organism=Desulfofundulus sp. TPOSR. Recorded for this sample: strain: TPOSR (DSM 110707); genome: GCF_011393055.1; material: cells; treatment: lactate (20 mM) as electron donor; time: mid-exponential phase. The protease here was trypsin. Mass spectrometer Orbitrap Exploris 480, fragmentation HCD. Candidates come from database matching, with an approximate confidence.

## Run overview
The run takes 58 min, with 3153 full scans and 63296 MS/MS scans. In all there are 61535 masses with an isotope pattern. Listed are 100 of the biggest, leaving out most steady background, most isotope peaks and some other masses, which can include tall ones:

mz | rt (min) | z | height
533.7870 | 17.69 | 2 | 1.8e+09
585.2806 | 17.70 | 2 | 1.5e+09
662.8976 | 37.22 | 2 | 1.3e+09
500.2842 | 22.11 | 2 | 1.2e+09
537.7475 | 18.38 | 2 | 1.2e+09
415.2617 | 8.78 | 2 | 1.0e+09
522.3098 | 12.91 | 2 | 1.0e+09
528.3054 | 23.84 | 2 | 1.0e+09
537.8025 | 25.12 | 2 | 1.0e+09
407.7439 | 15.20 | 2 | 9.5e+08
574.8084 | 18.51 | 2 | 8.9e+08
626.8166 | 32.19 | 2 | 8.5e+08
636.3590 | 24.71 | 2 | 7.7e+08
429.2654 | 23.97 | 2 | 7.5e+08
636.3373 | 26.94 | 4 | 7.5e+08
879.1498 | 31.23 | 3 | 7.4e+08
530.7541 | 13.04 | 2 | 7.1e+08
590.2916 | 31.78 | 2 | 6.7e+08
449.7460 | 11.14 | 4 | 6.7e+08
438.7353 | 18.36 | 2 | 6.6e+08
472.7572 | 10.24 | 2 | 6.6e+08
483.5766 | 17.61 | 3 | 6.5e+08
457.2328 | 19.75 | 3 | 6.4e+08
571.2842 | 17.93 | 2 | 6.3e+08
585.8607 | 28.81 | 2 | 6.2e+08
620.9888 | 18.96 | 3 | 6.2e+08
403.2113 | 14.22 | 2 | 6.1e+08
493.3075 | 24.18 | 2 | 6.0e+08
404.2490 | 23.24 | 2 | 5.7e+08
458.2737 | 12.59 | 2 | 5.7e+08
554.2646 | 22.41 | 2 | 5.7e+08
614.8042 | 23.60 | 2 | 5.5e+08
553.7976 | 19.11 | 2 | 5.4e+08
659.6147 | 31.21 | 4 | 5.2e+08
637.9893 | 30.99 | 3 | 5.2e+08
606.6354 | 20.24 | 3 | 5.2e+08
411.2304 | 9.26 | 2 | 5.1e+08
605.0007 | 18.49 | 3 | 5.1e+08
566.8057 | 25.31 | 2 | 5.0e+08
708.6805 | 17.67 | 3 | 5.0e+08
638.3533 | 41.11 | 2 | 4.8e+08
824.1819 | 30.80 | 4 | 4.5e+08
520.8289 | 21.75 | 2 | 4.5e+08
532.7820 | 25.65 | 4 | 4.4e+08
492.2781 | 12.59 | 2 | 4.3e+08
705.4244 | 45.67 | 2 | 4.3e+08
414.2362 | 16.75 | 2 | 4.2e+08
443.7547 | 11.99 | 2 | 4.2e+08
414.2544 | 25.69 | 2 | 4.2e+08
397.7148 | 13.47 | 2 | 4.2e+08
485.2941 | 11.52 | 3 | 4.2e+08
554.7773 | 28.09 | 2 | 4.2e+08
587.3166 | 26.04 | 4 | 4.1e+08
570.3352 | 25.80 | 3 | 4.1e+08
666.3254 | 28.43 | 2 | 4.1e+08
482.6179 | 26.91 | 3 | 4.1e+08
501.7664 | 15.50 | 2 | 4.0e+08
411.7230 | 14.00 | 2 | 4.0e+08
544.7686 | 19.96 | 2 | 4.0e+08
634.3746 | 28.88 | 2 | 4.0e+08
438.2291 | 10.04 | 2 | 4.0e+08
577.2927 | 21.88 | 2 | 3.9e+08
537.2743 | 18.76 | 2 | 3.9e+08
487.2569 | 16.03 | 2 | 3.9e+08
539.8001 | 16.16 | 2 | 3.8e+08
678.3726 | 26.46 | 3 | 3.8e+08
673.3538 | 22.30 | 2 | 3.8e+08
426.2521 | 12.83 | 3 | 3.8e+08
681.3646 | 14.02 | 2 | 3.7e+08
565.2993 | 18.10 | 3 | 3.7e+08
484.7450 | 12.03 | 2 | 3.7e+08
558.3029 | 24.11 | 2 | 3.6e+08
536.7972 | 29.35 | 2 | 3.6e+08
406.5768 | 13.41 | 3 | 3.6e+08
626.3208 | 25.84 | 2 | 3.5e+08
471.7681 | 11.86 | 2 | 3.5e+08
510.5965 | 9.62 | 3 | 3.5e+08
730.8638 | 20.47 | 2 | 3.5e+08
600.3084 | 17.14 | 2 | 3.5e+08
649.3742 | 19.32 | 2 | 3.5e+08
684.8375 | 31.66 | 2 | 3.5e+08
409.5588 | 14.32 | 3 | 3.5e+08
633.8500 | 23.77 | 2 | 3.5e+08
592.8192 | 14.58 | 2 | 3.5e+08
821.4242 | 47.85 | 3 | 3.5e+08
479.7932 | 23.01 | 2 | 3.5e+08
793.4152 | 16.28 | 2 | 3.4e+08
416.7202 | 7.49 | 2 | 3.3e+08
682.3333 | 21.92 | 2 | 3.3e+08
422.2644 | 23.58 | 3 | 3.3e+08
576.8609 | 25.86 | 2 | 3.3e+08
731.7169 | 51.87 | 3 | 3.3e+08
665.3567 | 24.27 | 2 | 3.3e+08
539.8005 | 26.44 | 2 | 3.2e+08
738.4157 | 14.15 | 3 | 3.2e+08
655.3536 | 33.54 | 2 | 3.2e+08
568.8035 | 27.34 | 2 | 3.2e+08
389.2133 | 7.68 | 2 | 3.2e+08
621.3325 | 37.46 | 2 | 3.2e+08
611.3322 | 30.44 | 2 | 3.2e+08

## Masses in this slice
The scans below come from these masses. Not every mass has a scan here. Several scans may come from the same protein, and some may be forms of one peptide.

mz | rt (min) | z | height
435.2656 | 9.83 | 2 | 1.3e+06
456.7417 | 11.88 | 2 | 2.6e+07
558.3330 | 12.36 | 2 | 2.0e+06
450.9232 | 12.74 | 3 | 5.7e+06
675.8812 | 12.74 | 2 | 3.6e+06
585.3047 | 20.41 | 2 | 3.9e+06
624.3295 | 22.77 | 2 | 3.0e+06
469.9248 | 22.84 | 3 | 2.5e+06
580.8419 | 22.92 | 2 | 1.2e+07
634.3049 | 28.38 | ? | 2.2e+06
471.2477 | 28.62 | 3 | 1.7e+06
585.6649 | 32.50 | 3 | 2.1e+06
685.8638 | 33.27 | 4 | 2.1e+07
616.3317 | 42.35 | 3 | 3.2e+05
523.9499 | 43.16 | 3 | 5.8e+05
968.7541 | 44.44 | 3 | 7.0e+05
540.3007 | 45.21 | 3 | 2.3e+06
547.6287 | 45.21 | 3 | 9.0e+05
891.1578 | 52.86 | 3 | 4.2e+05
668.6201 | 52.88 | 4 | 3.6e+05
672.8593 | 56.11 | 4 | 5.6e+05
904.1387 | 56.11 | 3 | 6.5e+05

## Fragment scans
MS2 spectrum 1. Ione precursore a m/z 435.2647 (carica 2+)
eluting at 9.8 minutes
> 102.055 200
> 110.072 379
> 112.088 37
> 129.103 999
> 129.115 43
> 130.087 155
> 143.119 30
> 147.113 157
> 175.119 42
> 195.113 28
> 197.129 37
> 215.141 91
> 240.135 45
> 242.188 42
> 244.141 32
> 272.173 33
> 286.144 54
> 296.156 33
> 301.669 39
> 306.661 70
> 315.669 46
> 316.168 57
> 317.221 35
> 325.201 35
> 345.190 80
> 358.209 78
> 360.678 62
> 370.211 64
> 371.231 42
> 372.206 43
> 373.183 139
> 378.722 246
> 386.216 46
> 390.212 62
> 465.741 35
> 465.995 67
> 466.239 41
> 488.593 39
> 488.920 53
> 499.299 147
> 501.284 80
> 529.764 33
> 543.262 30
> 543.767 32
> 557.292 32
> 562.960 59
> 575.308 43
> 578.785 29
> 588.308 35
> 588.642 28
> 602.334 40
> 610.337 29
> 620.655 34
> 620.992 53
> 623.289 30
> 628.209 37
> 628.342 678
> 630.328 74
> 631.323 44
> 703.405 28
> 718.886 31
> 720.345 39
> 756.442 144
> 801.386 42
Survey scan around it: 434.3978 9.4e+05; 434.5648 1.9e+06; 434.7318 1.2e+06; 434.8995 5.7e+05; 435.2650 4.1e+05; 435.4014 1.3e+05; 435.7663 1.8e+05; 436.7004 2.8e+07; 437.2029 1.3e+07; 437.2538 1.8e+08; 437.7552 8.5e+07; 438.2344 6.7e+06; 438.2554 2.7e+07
Marked peaks:
175.119 → y1+
272.173 → y2+
386.216 → y3+
499.299 → y4+
628.342 → y5+
756.442 → y6+
378.722 → y6++
242.188 → b2+
371.231 → b3+
610.337 → y5-H2O+
370.211 → y6-NH3++
102.055 → E immonium
112.088 → R-NH3 immonium
129.115 → R immonium
Peptide candidates:
- LKEINPR [secure, 99%]

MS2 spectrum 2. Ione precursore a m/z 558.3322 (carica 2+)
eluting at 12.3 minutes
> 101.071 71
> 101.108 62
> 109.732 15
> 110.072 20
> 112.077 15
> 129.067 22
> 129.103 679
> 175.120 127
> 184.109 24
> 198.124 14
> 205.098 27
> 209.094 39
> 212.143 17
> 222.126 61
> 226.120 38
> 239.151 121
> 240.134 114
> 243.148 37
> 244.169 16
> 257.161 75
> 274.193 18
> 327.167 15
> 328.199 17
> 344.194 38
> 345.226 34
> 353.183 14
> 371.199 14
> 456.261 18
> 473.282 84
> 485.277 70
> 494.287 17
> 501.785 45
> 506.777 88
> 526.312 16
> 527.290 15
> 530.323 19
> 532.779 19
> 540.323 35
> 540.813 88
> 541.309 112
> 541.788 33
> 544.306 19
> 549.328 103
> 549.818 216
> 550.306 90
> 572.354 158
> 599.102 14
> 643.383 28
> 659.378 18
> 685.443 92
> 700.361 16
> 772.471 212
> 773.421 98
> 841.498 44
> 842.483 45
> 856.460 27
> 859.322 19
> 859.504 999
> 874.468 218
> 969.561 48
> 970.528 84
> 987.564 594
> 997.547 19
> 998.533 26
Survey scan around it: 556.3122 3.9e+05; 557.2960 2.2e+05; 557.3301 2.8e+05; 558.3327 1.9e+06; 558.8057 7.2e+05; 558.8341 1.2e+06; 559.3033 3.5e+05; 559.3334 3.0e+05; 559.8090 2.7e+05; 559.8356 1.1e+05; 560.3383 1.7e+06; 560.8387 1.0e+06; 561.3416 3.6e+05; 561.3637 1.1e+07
Marked peaks:
175.120 → y1+
274.193 → y2+
345.226 → y3+
473.282 → y4+
572.354 → y5+
685.443 → y6+
772.471 → y7+
859.504 → y8+
987.564 → y9+
494.287 → y9++
257.161 → b2+
344.194 → b3+
544.306 → b5+
643.383 → b6+
842.483 → b8+
328.199 → y3-NH3+
456.261 → y4-NH3+
841.498 → y8-H2O+
969.561 → y9-H2O+
970.528 → y9-NH3+
485.277 → y9-H2O++
239.151 → b2-H2O+
240.134 → b2-NH3+
327.167 → b3-NH3+
527.290 → b5-NH3+
101.108 → a1+
549.328 → p-H2O++
549.818 → p-NH3++
101.071 → Q immonium
Peptide candidates:
- KQSSIVQAVR [secure, 99%]

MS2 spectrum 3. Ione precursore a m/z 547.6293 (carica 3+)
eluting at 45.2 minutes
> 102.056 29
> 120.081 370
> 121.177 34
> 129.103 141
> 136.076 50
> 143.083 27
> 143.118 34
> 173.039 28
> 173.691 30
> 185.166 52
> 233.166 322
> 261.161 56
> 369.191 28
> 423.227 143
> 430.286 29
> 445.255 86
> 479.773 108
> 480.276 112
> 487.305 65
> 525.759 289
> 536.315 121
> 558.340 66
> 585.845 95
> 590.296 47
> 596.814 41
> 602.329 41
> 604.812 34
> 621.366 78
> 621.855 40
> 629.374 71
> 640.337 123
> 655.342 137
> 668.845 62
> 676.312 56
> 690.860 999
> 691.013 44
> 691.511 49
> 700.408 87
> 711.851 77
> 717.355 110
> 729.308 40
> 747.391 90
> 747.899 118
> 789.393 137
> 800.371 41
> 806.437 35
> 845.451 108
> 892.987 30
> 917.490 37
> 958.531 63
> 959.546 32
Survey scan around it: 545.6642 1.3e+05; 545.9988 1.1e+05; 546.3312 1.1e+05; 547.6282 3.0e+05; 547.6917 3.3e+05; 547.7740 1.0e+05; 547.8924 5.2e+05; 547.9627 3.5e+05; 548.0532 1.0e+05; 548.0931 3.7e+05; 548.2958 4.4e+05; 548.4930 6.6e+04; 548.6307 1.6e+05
Marked peaks:
445.255 → y4+
558.340 → y5+
629.374 → y6+
700.408 → y7+
596.814 → y11++
640.337 → y12++
690.860 → y13++
747.391 → y14++
261.161 → b2+
729.308 → b6+
233.166 → a2+
143.083 → int AA
102.056 → E immonium
120.081 → F immonium
747.899 → y14++ isotope
Peptide candidates:
- FITSEEVIAALQARA + a sodium ion in place of a proton (+21.982 Da) (site open) [probable, 90%]

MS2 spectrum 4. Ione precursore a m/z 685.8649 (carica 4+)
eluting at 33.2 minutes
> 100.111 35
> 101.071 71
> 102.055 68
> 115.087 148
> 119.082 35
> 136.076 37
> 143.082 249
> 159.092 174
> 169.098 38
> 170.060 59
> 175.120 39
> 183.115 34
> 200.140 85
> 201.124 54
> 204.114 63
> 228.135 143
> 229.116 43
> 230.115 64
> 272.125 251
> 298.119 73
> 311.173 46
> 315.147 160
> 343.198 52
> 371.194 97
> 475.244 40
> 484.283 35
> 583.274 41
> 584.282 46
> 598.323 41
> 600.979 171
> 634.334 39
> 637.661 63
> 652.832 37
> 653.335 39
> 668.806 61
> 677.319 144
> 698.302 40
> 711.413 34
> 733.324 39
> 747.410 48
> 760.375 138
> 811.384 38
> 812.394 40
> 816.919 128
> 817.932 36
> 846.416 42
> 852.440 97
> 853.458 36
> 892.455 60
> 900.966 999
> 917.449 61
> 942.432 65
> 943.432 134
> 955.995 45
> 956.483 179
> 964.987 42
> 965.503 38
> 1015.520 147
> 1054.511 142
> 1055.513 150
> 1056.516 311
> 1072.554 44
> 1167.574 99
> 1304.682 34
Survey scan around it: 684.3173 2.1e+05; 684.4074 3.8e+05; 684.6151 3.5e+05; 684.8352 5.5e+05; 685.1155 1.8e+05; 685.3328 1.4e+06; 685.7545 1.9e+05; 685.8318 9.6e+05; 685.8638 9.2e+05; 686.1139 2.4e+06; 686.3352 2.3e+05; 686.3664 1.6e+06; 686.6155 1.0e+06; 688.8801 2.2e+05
Marked peaks:
175.120 → y1+
475.244 → y3+
733.324 → y5+
846.416 → y6+
917.449 → y7+
1054.511 → y8+
652.832 → y10++
760.375 → y12++
816.919 → y13++
852.440 → y14++
900.966 → y15++
600.979 → y15+++
964.987 → y16++
1015.520 → y17++
143.082 → b2+
272.125 → b3+
371.194 → b4+
484.283 → b5+
598.323 → b6+
711.413 → b7+
892.455 → y15-NH3++
955.995 → y16-H2O++
956.483 → y16-NH3++
115.087 → a2+
343.198 → a4+
169.098 → int PA
183.115 → int IS-H2O
200.140 → int LN-CO
201.124 → int IS
228.135 → int LN
230.115 → int TQ
634.334 → int PAISQH
101.071 → Q immonium
102.055 → E immonium
136.076 → Y immonium
653.335 → y10++ isotope
1055.513 → y8+ isotope
Peptide candidates:
- AAEVLNLTQPAISQHIHALEEHYR [secure, 99%]

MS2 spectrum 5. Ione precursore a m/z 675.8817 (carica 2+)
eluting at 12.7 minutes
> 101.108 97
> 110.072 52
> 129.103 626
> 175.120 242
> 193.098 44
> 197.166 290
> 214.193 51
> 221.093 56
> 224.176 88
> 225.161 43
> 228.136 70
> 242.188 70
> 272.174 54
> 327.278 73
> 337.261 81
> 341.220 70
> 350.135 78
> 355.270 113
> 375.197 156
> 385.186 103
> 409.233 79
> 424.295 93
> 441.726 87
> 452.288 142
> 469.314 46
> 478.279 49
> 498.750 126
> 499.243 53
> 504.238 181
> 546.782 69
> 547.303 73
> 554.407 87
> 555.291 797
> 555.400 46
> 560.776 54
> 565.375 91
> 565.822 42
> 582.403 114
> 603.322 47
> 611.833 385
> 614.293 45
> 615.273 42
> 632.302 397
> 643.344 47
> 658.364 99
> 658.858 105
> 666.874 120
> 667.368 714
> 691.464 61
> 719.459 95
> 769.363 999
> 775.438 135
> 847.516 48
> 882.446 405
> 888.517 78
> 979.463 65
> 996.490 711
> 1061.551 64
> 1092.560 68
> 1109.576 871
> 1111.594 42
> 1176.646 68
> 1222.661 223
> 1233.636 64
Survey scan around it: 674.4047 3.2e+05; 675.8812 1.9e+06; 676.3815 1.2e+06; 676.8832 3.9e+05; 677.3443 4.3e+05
Marked peaks:
175.120 → y1+
375.197 → y3+
504.238 → y4+
632.302 → y5+
769.363 → y6+
385.186 → y6++
882.446 → y7+
441.726 → y7++
996.490 → y8+
498.750 → y8++
1109.576 → y9+
555.291 → y9++
1222.661 → y10+
611.833 → y10++
242.188 → b2+
355.270 → b3+
469.314 → b4+
582.403 → b5+
719.459 → b6+
847.516 → b7+
1176.646 → b10+
614.293 → y5-H2O+
615.273 → y5-NH3+
979.463 → y8-NH3+
546.782 → y9-NH3++
603.322 → y10-NH3++
224.176 → b2-H2O+
225.161 → b2-NH3+
337.261 → b3-H2O+
452.288 → b4-NH3+
565.375 → b5-NH3+
101.108 → a1+
214.193 → a2+
327.278 → a3+
554.407 → a5+
691.464 → a6+
666.874 → p-H2O++
667.368 → p-NH3++
228.136 → int LN
341.220 → int ILN
478.279 → int LNLH
110.072 → H immonium
Peptide candidates:
- KILNLHQEAER [secure, 99%]

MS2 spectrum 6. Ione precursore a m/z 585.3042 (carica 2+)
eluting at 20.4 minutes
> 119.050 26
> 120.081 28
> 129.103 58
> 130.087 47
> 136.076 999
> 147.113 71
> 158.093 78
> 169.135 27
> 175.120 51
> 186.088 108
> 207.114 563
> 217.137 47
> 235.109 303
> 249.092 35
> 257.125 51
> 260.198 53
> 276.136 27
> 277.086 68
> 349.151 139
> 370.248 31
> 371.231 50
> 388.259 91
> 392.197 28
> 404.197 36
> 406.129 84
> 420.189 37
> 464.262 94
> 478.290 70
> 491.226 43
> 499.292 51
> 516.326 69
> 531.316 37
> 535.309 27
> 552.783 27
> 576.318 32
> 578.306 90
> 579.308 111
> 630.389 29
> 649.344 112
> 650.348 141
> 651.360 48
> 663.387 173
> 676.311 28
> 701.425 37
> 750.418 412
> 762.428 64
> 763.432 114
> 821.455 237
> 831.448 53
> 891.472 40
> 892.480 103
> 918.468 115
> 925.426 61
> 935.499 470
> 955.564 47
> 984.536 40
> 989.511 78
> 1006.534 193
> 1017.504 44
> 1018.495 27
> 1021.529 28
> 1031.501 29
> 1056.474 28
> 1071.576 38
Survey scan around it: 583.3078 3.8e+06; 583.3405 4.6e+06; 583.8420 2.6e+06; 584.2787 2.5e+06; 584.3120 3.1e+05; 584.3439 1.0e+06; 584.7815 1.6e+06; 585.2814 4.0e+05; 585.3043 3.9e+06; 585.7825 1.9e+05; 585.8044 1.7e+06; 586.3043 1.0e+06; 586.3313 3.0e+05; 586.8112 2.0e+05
Marked peaks:
147.113 → y1+
260.198 → y2+
388.259 → y3+
663.387 → y5+
750.418 → y6+
821.455 → y7+
935.499 → y8+
1006.534 → y9+
235.109 → b2+
349.151 → b3+
420.189 → b4+
129.103 → y1-H2O+
130.087 → y1-NH3+
370.248 → y3-H2O+
371.231 → y3-NH3+
499.292 → y4-NH3+
918.468 → y8-NH3+
989.511 → y9-NH3+
207.114 → a2+
392.197 → a4+
158.093 → int AN-CO
186.088 → int AN
257.125 → int QQ
276.136 → int FQ
404.197 → int FQQ
491.226 → int SFQQ
120.081 → F immonium
136.076 → Y immonium
Peptide candidates:
- YANASFQQLK [secure, 99%]

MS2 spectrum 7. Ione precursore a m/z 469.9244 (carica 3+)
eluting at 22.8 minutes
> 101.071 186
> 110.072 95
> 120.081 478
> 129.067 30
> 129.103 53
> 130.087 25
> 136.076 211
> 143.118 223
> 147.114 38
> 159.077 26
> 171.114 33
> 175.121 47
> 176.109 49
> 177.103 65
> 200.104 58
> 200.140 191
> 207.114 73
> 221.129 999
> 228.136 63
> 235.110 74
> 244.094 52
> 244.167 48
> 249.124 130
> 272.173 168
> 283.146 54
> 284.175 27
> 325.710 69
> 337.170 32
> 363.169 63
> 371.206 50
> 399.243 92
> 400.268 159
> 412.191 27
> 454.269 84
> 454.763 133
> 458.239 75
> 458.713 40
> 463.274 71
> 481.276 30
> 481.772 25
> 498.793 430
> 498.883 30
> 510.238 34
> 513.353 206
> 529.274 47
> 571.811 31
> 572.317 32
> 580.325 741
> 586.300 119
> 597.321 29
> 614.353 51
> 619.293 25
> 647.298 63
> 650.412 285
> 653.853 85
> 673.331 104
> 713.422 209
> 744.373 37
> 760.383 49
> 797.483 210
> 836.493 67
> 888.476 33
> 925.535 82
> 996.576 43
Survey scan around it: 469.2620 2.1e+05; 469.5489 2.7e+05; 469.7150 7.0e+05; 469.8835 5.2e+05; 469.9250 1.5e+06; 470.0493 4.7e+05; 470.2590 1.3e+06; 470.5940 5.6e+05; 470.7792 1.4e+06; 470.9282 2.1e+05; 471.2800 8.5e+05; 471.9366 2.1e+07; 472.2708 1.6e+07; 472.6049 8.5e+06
Marked peaks:
175.121 → y1+
272.173 → y2+
400.268 → y3+
513.353 → y4+
650.412 → y5+
325.710 → y5++
797.483 → y6+
399.243 → y6++
925.535 → y7+
463.274 → y7++
996.576 → y8+
498.793 → y8++
580.325 → y9++
653.853 → y10++
249.124 → b2+
412.191 → b3+
454.763 → y7-NH3++
571.811 → y9-NH3++
221.129 → a2+
200.104 → int AQ
207.114 → int YA-CO
235.110 → int YA
363.169 → int YAQ
510.238 → int FYAQ
101.071 → Q immonium
110.072 → H immonium
120.081 → F immonium
136.076 → Y immonium
572.317 → y9-NH3++ isotope
Peptide candidates:
- TFYAQFHLKPR [secure, 99%]

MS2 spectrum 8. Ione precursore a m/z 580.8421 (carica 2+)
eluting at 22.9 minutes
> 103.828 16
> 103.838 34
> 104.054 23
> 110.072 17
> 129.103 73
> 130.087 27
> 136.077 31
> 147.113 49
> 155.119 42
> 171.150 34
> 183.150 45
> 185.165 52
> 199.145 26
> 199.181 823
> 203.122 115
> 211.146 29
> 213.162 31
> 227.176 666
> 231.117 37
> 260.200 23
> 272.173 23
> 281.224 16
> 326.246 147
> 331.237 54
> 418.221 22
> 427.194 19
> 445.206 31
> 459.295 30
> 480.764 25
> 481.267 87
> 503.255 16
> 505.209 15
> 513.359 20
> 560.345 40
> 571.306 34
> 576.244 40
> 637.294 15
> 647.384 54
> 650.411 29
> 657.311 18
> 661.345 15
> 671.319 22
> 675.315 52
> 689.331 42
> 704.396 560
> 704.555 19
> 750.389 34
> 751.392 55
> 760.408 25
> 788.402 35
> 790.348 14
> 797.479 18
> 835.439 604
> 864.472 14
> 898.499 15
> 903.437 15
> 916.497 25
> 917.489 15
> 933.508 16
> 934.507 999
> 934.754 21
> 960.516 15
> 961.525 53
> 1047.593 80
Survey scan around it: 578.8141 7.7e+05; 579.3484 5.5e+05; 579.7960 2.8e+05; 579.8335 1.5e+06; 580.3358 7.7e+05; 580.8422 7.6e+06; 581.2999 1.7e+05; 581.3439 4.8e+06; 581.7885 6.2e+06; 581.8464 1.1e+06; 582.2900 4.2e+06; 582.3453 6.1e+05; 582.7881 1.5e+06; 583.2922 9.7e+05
Marked peaks:
147.113 → y1+
260.200 → y2+
331.237 → y3+
459.295 → y4+
560.345 → y5+
704.396 → y7+
835.439 → y8+
418.221 → y8++
934.507 → y9+
1047.593 → y10+
227.176 → b2+
326.246 → b3+
129.103 → y1-H2O+
130.087 → y1-NH3+
916.497 → y9-H2O+
917.489 → y9-NH3+
199.181 → a2+
185.165 → int IV-CO
203.122 → int VM-CO
213.162 → int IV
231.117 → int VM
104.054 → M immonium
Peptide candidates:
- IIVMGSTQAIK [secure, 99%]

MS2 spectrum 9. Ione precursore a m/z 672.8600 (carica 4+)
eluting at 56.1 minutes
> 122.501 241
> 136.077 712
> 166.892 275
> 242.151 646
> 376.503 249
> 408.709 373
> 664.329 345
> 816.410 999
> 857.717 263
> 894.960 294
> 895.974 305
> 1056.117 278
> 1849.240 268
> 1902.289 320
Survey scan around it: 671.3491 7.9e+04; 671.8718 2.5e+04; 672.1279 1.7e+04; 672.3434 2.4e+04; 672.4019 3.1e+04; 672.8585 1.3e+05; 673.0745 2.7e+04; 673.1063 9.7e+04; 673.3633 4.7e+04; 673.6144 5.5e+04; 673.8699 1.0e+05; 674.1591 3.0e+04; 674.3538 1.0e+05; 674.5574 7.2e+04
Marked peaks:
816.410 → y7+
408.709 → y7++
242.151 → b3+
136.077 → Y immonium
Peptide candidates:
- GALIPLLQEAQEIYGYLPGEVMQR [uncertain, 60%]

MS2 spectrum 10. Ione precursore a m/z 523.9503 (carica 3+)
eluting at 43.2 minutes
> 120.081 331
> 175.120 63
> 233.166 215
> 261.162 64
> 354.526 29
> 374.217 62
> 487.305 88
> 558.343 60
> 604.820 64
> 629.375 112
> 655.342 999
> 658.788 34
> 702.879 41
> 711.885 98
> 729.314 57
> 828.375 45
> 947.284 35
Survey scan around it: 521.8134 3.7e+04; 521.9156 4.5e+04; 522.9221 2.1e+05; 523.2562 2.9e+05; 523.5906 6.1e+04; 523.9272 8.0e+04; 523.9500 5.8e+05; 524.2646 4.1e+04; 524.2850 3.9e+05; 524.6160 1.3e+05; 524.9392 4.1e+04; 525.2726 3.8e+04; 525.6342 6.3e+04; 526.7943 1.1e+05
Compared with scan 3, the neutral mass is about 71.04 Da lighter. The peaks in common include that scan's b2+ and b6+. Shifted by that mass, divided by the ion's charge: scan 3's y4+ to 374.217 (y3+ here), y5+ to 487.305 (y4+ here), y6+ to 558.343 (y5+ here), y7+ to 629.375 (y6+ here), y12++ to 604.820 (y11++ here).
Marked peaks:
175.120 → y1+
374.217 → y3+
487.305 → y4+
558.343 → y5+
629.375 → y6+
604.820 → y11++
655.342 → y12++
711.885 → y13++
261.162 → b2+
729.314 → b6+
828.375 → b7+
702.879 → y13-H2O++
233.166 → a2+
120.081 → F immonium
Peptide candidates:
- FITSEEVIAALQAR with a sodium ion in place of a proton (+21.982 Da); the site is not settled [probable, 90%]

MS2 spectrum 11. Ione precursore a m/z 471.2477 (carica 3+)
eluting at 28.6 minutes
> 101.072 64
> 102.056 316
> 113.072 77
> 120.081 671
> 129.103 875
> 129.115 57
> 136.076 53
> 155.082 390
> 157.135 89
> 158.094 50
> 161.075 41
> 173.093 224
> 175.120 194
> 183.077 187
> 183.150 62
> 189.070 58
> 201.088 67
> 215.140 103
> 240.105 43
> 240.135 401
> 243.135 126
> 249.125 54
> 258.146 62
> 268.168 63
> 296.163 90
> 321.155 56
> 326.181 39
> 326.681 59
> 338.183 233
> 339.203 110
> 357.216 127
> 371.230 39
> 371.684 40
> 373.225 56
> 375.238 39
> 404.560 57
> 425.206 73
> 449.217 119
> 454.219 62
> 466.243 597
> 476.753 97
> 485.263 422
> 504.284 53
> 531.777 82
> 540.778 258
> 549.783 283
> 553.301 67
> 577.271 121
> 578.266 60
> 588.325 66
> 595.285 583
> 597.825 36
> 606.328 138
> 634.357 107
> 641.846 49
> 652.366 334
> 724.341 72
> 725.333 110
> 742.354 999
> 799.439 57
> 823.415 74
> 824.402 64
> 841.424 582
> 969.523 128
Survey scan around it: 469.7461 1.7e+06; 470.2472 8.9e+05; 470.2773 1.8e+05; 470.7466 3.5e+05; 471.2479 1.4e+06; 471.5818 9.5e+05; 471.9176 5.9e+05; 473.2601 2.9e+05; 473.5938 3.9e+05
Marked peaks:
175.120 → y1+
338.183 → y2+
466.243 → y3+
595.285 → y4+
742.354 → y5+
371.684 → y5++
841.424 → y6+
969.523 → y7+
485.263 → y7++
549.783 → y8++
606.328 → y9++
641.846 → y10++
201.088 → b2+
158.094 → y1-NH3+
321.155 → y2-NH3+
449.217 → y3-NH3+
577.271 → y4-H2O+
724.341 → y5-H2O+
725.333 → y5-NH3+
823.415 → y6-H2O+
824.402 → y6-NH3+
476.753 → y7-NH3++
540.778 → y8-H2O++
183.077 → b2-H2O+
296.163 → b3-H2O+
425.206 → b4-H2O+
553.301 → b5-H2O+
652.366 → b6-H2O+
799.439 → b7-H2O+
102.056 → a1+
173.093 → a2+
215.140 → int LE-CO
240.135 → int EK-H2O
243.135 → int LE
258.146 → int EK
339.203 → int EKV-H2O
357.216 → int EKV
371.230 → int LEK
375.238 → int KVF
504.284 → int EKVF
101.072 → Q immonium
120.081 → F immonium
129.115 → R immonium
136.076 → Y immonium
Peptide candidates:
- EALEKVFEQYR [secure, 99%]

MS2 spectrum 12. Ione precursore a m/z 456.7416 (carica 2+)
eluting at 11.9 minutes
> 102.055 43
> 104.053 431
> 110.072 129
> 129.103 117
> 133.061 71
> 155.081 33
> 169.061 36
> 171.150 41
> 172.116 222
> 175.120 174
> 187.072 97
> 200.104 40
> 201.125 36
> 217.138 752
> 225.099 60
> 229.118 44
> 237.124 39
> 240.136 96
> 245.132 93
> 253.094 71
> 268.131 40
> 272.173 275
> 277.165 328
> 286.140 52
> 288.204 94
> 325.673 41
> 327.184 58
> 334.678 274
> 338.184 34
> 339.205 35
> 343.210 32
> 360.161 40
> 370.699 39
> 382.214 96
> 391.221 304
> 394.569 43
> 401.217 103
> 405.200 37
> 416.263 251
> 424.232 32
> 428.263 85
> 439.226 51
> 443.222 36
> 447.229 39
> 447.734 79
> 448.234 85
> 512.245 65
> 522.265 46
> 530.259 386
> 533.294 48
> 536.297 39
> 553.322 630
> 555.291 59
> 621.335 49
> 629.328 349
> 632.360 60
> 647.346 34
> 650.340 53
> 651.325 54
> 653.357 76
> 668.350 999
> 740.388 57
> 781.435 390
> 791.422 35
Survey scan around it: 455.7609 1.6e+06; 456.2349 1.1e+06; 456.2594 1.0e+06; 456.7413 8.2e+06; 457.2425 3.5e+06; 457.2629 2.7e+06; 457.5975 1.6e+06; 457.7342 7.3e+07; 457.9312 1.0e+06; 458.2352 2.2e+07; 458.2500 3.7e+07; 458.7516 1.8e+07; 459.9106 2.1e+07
Marked peaks:
175.120 → y1+
288.204 → y2+
416.263 → y3+
553.322 → y4+
277.165 → y4++
668.350 → y5+
334.678 → y5++
781.435 → y6+
391.221 → y6++
245.132 → b2+
360.161 → b3+
536.297 → y4-NH3+
650.340 → y5-H2O+
651.325 → y5-NH3+
325.673 → y5-H2O++
382.214 → y6-H2O++
217.138 → a2+
447.734 → p-H2O++
201.125 → int LD-CO
225.099 → int DH-CO
229.118 → int LD
253.094 → int DH
104.053 → M immonium
110.072 → H immonium
448.234 → p-H2O++ isotope
Peptide candidates:
- MLDHQLR [secure, 99%]
Likely co-fragmented peptide: EGVVEEPR, charge 2, m/z 457.73; its peaks: b2+ 187.072, y2+ 272.173, b3+ 286.140, y3+ 401.217, y4+ 530.259, y5+ 629.328

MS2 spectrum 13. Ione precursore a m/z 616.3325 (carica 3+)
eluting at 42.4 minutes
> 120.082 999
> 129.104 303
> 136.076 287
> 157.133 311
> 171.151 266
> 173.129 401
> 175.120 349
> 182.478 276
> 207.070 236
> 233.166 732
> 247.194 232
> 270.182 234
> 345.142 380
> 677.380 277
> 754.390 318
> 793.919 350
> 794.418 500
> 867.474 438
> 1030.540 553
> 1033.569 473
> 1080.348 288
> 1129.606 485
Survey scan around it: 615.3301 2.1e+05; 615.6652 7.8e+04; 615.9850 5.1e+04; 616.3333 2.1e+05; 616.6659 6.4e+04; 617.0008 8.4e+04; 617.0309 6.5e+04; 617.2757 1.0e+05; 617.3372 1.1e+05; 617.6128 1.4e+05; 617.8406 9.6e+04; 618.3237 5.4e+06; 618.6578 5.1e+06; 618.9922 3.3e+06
Marked peaks: -
Peptide candidates: no reliable match

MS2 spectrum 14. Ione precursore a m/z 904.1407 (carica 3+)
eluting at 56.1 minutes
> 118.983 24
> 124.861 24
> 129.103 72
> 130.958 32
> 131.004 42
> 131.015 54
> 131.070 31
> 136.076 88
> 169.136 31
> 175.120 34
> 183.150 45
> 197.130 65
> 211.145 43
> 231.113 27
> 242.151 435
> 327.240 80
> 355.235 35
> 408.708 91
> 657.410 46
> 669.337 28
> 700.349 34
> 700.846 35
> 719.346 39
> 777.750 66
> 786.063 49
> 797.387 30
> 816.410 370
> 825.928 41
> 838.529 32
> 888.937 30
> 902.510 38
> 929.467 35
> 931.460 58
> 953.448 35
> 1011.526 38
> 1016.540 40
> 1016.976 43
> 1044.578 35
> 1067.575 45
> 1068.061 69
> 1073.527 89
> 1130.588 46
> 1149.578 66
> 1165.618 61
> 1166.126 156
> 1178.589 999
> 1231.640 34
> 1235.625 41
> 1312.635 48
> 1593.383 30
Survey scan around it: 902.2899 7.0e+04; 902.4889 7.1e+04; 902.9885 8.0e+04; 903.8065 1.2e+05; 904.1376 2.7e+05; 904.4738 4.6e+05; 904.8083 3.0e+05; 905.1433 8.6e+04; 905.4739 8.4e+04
Marked peaks:
175.120 → y1+
719.346 → y6+
816.410 → y7+
408.708 → y7++
1149.578 → y10+
1312.635 → y11+
1016.976 → y17++
1073.527 → y18++
1178.589 → y20++
242.151 → b3+
355.235 → b4+
327.240 → a4+
183.150 → int IP-CO
211.145 → int IP
136.076 → Y immonium
Peptide candidates:
- GALIPLLQEAQEIYGYLPGEVMQR, carrying a sodium ion in place of a proton (+21.982 Da) at an undetermined site [uncertain, 40%]

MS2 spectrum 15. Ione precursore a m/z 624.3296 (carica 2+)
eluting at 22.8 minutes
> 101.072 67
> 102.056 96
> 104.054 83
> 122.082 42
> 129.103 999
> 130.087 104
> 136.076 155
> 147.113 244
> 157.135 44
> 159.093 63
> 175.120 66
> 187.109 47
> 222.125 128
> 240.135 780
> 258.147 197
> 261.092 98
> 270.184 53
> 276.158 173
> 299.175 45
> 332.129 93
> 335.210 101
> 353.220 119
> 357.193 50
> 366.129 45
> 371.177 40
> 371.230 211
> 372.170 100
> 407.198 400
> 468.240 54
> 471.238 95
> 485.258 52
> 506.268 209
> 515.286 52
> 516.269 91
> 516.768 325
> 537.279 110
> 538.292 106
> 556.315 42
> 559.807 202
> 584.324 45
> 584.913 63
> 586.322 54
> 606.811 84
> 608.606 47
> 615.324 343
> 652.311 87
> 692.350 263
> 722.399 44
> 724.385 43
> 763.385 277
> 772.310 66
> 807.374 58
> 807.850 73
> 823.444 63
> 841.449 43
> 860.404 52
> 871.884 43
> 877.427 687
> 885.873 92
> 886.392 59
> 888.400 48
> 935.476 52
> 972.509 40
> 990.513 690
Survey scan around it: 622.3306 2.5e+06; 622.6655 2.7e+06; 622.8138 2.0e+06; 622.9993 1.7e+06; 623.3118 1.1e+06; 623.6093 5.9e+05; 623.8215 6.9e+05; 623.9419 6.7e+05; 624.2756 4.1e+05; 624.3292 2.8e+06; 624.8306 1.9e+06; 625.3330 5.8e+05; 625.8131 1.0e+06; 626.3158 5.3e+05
Marked peaks:
147.113 → y1+
276.158 → y2+
407.198 → y3+
506.268 → y4+
692.350 → y5+
763.385 → y6+
877.427 → y7+
990.513 → y8+
559.807 → y9++
258.147 → b2+
371.230 → b3+
556.315 → b5+
972.509 → b8+
129.103 → y1-H2O+
130.087 → y1-NH3+
860.404 → y7-NH3+
240.135 → b2-H2O+
353.220 → b3-H2O+
468.240 → b4-NH3+
724.385 → b6-H2O+
823.444 → b7-H2O+
102.056 → a1+
615.324 → p-H2O++
261.092 → int ME
299.175 → int INA
357.193 → int AWV
372.170 → int NAW
471.238 → int NAWV
104.054 → M immonium
159.093 → W immonium
Peptide candidates:
- EKINAWVMEK [secure, 99%]

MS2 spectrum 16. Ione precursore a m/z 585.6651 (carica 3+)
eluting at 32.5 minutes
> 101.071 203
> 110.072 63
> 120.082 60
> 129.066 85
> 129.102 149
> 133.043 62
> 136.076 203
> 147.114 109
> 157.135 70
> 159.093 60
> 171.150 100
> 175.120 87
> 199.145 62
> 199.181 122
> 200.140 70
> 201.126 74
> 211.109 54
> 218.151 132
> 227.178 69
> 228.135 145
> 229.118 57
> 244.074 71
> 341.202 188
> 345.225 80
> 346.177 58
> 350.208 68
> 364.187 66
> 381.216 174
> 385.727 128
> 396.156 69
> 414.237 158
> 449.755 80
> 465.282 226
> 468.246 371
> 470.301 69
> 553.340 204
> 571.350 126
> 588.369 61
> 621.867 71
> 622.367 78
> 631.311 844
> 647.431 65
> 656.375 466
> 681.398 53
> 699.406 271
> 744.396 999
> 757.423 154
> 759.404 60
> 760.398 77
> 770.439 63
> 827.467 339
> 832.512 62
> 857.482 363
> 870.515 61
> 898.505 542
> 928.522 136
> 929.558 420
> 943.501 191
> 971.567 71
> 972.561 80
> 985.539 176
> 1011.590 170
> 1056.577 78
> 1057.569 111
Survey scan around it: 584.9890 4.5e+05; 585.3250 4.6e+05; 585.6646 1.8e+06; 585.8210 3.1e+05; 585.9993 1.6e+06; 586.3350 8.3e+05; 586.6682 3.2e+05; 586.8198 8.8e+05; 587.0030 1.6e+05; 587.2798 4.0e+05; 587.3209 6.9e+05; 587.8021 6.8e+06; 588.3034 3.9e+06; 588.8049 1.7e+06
Marked peaks:
147.114 → y1+
218.151 → y2+
381.216 → y3+
468.246 → y4+
631.311 → y5+
744.396 → y6+
857.482 → y7+
928.522 → y8+
985.539 → y9+
1056.577 → y10+
470.301 → b4+
571.350 → b5+
699.406 → b6+
350.208 → b6++
770.439 → b7+
385.727 → b7++
827.467 → b8+
414.237 → b8++
898.505 → b9+
449.755 → b9++
1011.590 → b10+
129.102 → y1-H2O+
200.140 → y2-H2O+
201.126 → y2-NH3+
364.187 → y3-NH3+
553.340 → b5-H2O+
681.398 → b6-H2O+
341.202 → b6-H2O++
870.515 → a9+
129.066 → int AG
199.181 → int IL-CO
211.109 → int VE-H2O
227.178 → int IL
229.118 → int VE
101.071 → Q immonium
136.076 → Y immonium
Peptide candidates:
- KVELTQAGAILYSYAK [secure, 99%]

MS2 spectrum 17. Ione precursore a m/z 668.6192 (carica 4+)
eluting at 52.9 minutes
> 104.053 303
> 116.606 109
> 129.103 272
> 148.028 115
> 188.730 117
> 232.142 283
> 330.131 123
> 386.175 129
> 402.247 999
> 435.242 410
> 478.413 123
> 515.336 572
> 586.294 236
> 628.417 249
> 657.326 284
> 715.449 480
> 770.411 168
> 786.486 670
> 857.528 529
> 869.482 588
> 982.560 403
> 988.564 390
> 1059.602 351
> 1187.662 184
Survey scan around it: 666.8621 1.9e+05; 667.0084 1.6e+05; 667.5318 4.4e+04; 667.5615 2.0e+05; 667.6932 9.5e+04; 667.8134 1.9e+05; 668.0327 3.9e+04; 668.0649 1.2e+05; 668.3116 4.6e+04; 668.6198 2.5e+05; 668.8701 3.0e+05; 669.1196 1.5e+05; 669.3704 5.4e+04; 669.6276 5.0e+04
Marked peaks:
232.142 → y2+
402.247 → y4+
515.336 → y5+
628.417 → y6+
715.449 → y7+
786.486 → y8+
857.528 → y9+
988.564 → y10+
1059.602 → y11+
1187.662 → y13+
869.482 → b9+
435.242 → b9++
982.560 → b10+
104.053 → M immonium
Peptide candidates:
- LVKEGEAAALVSAGSTGAAMAASLLGLGR [probable, 90%]

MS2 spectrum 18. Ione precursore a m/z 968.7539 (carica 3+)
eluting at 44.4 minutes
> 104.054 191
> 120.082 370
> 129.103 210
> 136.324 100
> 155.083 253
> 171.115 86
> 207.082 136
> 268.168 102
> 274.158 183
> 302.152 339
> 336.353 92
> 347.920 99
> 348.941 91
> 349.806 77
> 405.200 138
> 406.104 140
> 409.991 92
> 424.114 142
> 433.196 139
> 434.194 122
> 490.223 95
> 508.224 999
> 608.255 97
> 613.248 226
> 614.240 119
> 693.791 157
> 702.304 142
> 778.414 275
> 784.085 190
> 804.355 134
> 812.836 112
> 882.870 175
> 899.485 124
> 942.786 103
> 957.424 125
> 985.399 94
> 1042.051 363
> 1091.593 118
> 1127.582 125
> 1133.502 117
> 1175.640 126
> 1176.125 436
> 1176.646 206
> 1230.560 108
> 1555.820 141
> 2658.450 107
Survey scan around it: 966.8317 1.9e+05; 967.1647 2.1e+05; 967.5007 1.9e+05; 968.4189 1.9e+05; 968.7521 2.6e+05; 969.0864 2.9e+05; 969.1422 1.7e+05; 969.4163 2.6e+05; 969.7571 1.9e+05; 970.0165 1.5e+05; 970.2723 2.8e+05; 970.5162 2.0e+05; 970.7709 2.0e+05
Marked peaks: -
Peptide candidates: none found

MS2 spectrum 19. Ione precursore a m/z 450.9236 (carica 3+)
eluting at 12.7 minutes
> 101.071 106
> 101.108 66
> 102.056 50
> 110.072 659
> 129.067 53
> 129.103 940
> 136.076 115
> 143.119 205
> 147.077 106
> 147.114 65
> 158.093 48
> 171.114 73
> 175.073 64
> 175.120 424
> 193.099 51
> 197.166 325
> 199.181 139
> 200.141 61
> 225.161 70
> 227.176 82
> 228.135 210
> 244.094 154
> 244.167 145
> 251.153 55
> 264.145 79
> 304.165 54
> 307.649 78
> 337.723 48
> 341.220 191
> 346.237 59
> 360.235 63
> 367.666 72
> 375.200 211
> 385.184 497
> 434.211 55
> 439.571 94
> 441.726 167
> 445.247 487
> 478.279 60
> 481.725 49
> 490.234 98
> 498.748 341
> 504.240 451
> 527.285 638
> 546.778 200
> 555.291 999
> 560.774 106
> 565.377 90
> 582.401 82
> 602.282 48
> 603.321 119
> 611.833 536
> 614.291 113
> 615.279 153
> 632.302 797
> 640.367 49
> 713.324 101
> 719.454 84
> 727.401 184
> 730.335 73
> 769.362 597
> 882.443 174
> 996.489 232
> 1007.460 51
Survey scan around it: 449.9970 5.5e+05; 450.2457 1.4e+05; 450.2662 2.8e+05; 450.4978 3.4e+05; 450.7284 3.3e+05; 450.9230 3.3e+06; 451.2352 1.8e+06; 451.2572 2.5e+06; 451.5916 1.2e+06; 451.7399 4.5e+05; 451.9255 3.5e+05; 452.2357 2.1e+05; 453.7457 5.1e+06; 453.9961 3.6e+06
The same neutral mass as scan 5, at another charge and at about the same time. Recurring here: scan 5's y6+, y6++, y7+, y7++, y8+, y8++, y9++ and y10++.
Marked peaks:
175.120 → y1+
304.165 → y2+
375.200 → y3+
504.240 → y4+
632.302 → y5+
769.362 → y6+
385.184 → y6++
882.443 → y7+
441.726 → y7++
996.489 → y8+
498.748 → y8++
555.291 → y9++
611.833 → y10++
582.401 → b5+
719.454 → b6+
360.235 → b6++
158.093 → y1-NH3+
614.291 → y5-H2O+
615.279 → y5-NH3+
307.649 → y5-H2O++
490.234 → y8-NH3++
546.778 → y9-NH3++
603.321 → y10-NH3++
225.161 → b2-NH3+
565.377 → b5-NH3+
101.108 → a1+
445.247 → p-NH3+++
199.181 → int IL-CO
200.141 → int LN-CO
227.176 → int IL
228.135 → int LN
251.153 → int LH
341.220 → int ILN
478.279 → int LNLH
101.071 → Q immonium
102.056 → E immonium
110.072 → H immonium
Peptide candidates:
- KILNLHQEAER [secure, 99%]

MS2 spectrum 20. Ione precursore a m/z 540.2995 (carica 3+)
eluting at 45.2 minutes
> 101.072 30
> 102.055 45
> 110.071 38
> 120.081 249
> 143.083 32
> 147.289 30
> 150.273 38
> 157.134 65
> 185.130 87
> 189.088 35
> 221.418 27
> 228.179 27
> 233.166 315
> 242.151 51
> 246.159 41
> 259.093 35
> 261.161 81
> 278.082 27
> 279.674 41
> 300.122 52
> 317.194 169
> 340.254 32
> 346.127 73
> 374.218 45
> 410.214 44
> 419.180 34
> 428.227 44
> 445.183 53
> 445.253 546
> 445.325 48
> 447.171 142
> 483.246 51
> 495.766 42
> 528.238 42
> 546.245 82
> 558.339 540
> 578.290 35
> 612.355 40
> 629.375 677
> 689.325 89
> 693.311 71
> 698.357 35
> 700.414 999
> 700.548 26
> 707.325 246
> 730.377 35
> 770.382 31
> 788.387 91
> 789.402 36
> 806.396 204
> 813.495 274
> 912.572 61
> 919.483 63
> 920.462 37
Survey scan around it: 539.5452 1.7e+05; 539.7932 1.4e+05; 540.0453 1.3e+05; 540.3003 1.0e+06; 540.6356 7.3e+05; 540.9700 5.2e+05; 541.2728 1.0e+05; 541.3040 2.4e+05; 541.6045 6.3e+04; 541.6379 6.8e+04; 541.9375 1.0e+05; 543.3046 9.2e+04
Compared with scan 3, the neutral mass is about 21.99 Da lighter. Recurring here: that scan's b2+, y4+, y5+, y6+ and y7+. Moved by the same mass: scan 3's b6+ to 707.325.
Marked peaks:
246.159 → y2+
317.194 → y3+
445.253 → y4+
558.339 → y5+
279.674 → y5++
629.375 → y6+
700.414 → y7+
813.495 → y8+
912.572 → y9+
261.161 → b2+
578.290 → b5+
707.325 → b6+
806.396 → b7+
919.483 → b8+
428.227 → y4-NH3+
612.355 → y6-NH3+
689.325 → b6-H2O+
788.387 → b7-H2O+
233.166 → a2+
143.083 → int AA
157.134 → int IA-CO
185.130 → int IA
189.088 → int TS
242.151 → int LQ
259.093 → int EE
346.127 → int SEE
447.171 → int TSEE
101.072 → Q immonium
102.055 → E immonium
120.081 → F immonium
Peptide candidates:
- FITSEEVIAALQARA [secure, 99%]

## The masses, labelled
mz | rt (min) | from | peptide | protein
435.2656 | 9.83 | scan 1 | LKEINPR | Formyl-CoA transferase (A0A1M6IN51)
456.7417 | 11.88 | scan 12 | MLDHQLR | DNA-binding transcriptional regulator, LysR family (A0A1M6FHP0)
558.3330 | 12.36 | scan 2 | KQSSIVQAVR | plsX
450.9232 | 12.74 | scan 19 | KILNLHQEAER | DNA-binding transcriptional regulator, LysR family (A0A1M6FHP0)
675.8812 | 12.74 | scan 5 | KILNLHQEAER | DNA-binding transcriptional regulator, LysR family (A0A1M6FHP0)
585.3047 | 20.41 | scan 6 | YANASFQQLK | TIGR02677 family protein (A0A1M6IP85)
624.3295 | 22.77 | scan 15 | EKINAWVMEK | TIGR02677 family protein (A0A1M6IP85)
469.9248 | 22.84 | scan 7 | TFYAQFHLKPR | NADH-quinone oxidoreductase subunit E (A0A1M6LVU2)
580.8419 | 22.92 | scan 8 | IIVMGSTQAIK | DNA-binding transcriptional regulator, LysR family (A0A1M6FHP0)
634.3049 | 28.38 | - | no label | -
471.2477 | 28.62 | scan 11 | EALEKVFEQYR | NADH-quinone oxidoreductase subunit E (A0A1M6LVU2)
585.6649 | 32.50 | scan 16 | KVELTQAGAILYSYAK | DNA-binding transcriptional regulator, LysR family (A0A1M6FHP0)
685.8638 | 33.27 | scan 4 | AAEVLNLTQPAISQHIHALEEHYR | DNA-binding transcriptional regulator, LysR family (A0A1M6FHP0)
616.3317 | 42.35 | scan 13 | no label | -
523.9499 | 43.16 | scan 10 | FITSEEVIAALQAR, carrying a sodium ion in place of a proton (+21.982 Da) at an undetermined site | DNA-binding transcriptional regulator, LysR family (A0A1M6FHP0)
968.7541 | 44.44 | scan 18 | no label | -
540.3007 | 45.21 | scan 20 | FITSEEVIAALQARA | DNA-binding transcriptional regulator, LysR family (A0A1M6FHP0)
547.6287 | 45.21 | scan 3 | FITSEEVIAALQARA with a sodium ion in place of a proton (+21.982 Da) (unlocalised) | DNA-binding transcriptional regulator, LysR family (A0A1M6FHP0)
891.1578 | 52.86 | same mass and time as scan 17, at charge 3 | LVKEGEAAALVSAGSTGAAMAASLLGLGR | plsX
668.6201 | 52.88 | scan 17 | LVKEGEAAALVSAGSTGAAMAASLLGLGR | plsX
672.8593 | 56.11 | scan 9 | GALIPLLQEAQEIYGYLPGEVMQR (uncertain) | NADH-quinone oxidoreductase subunit E (A0A1M6LVU2), if the peptide is right
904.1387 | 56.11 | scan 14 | GALIPLLQEAQEIYGYLPGEVMQR with a sodium ion in place of a proton (+21.982 Da); the site is not settled (only a guess) | NADH-quinone oxidoreductase subunit E (A0A1M6LVU2), if the peptide is right

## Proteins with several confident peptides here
- Scans 2 and 17: 2 peptides of Phosphate acyltransferase (plsX, A0A1M6ELE4, Desulfofundulus thermosubterraneus). These scans cover residues 76-114 of its 336 residues.
- Scans 3, 4, 5, 8, 10, 12, 16, 19 and 20: 7 peptides of DNA-binding transcriptional regulator, LysR family (SAMN02745219_01473, A0A1M6FHP0, Desulfofundulus thermosubterraneus). These scans cover residues 1-7, 21-44, 54-80, 218-228 and 288-302 of its 302 residues.
- Scans 6 and 15: 2 peptides of TIGR02677 family protein (SAMN02745219_02385, A0A1M6IP85, Desulfofundulus thermosubterraneus). These scans cover residues 292-301 and 401-410 of its 474 residues.
- Scans 7 and 11: 2 peptides of NADH-quinone oxidoreductase subunit E (SAMN02745219_03255, A0A1M6LVU2, Desulfofundulus thermosubterraneus). These scans cover residues 15-25 and 69-79 of its 161 residues. Scans 9 and 14 may belong here too.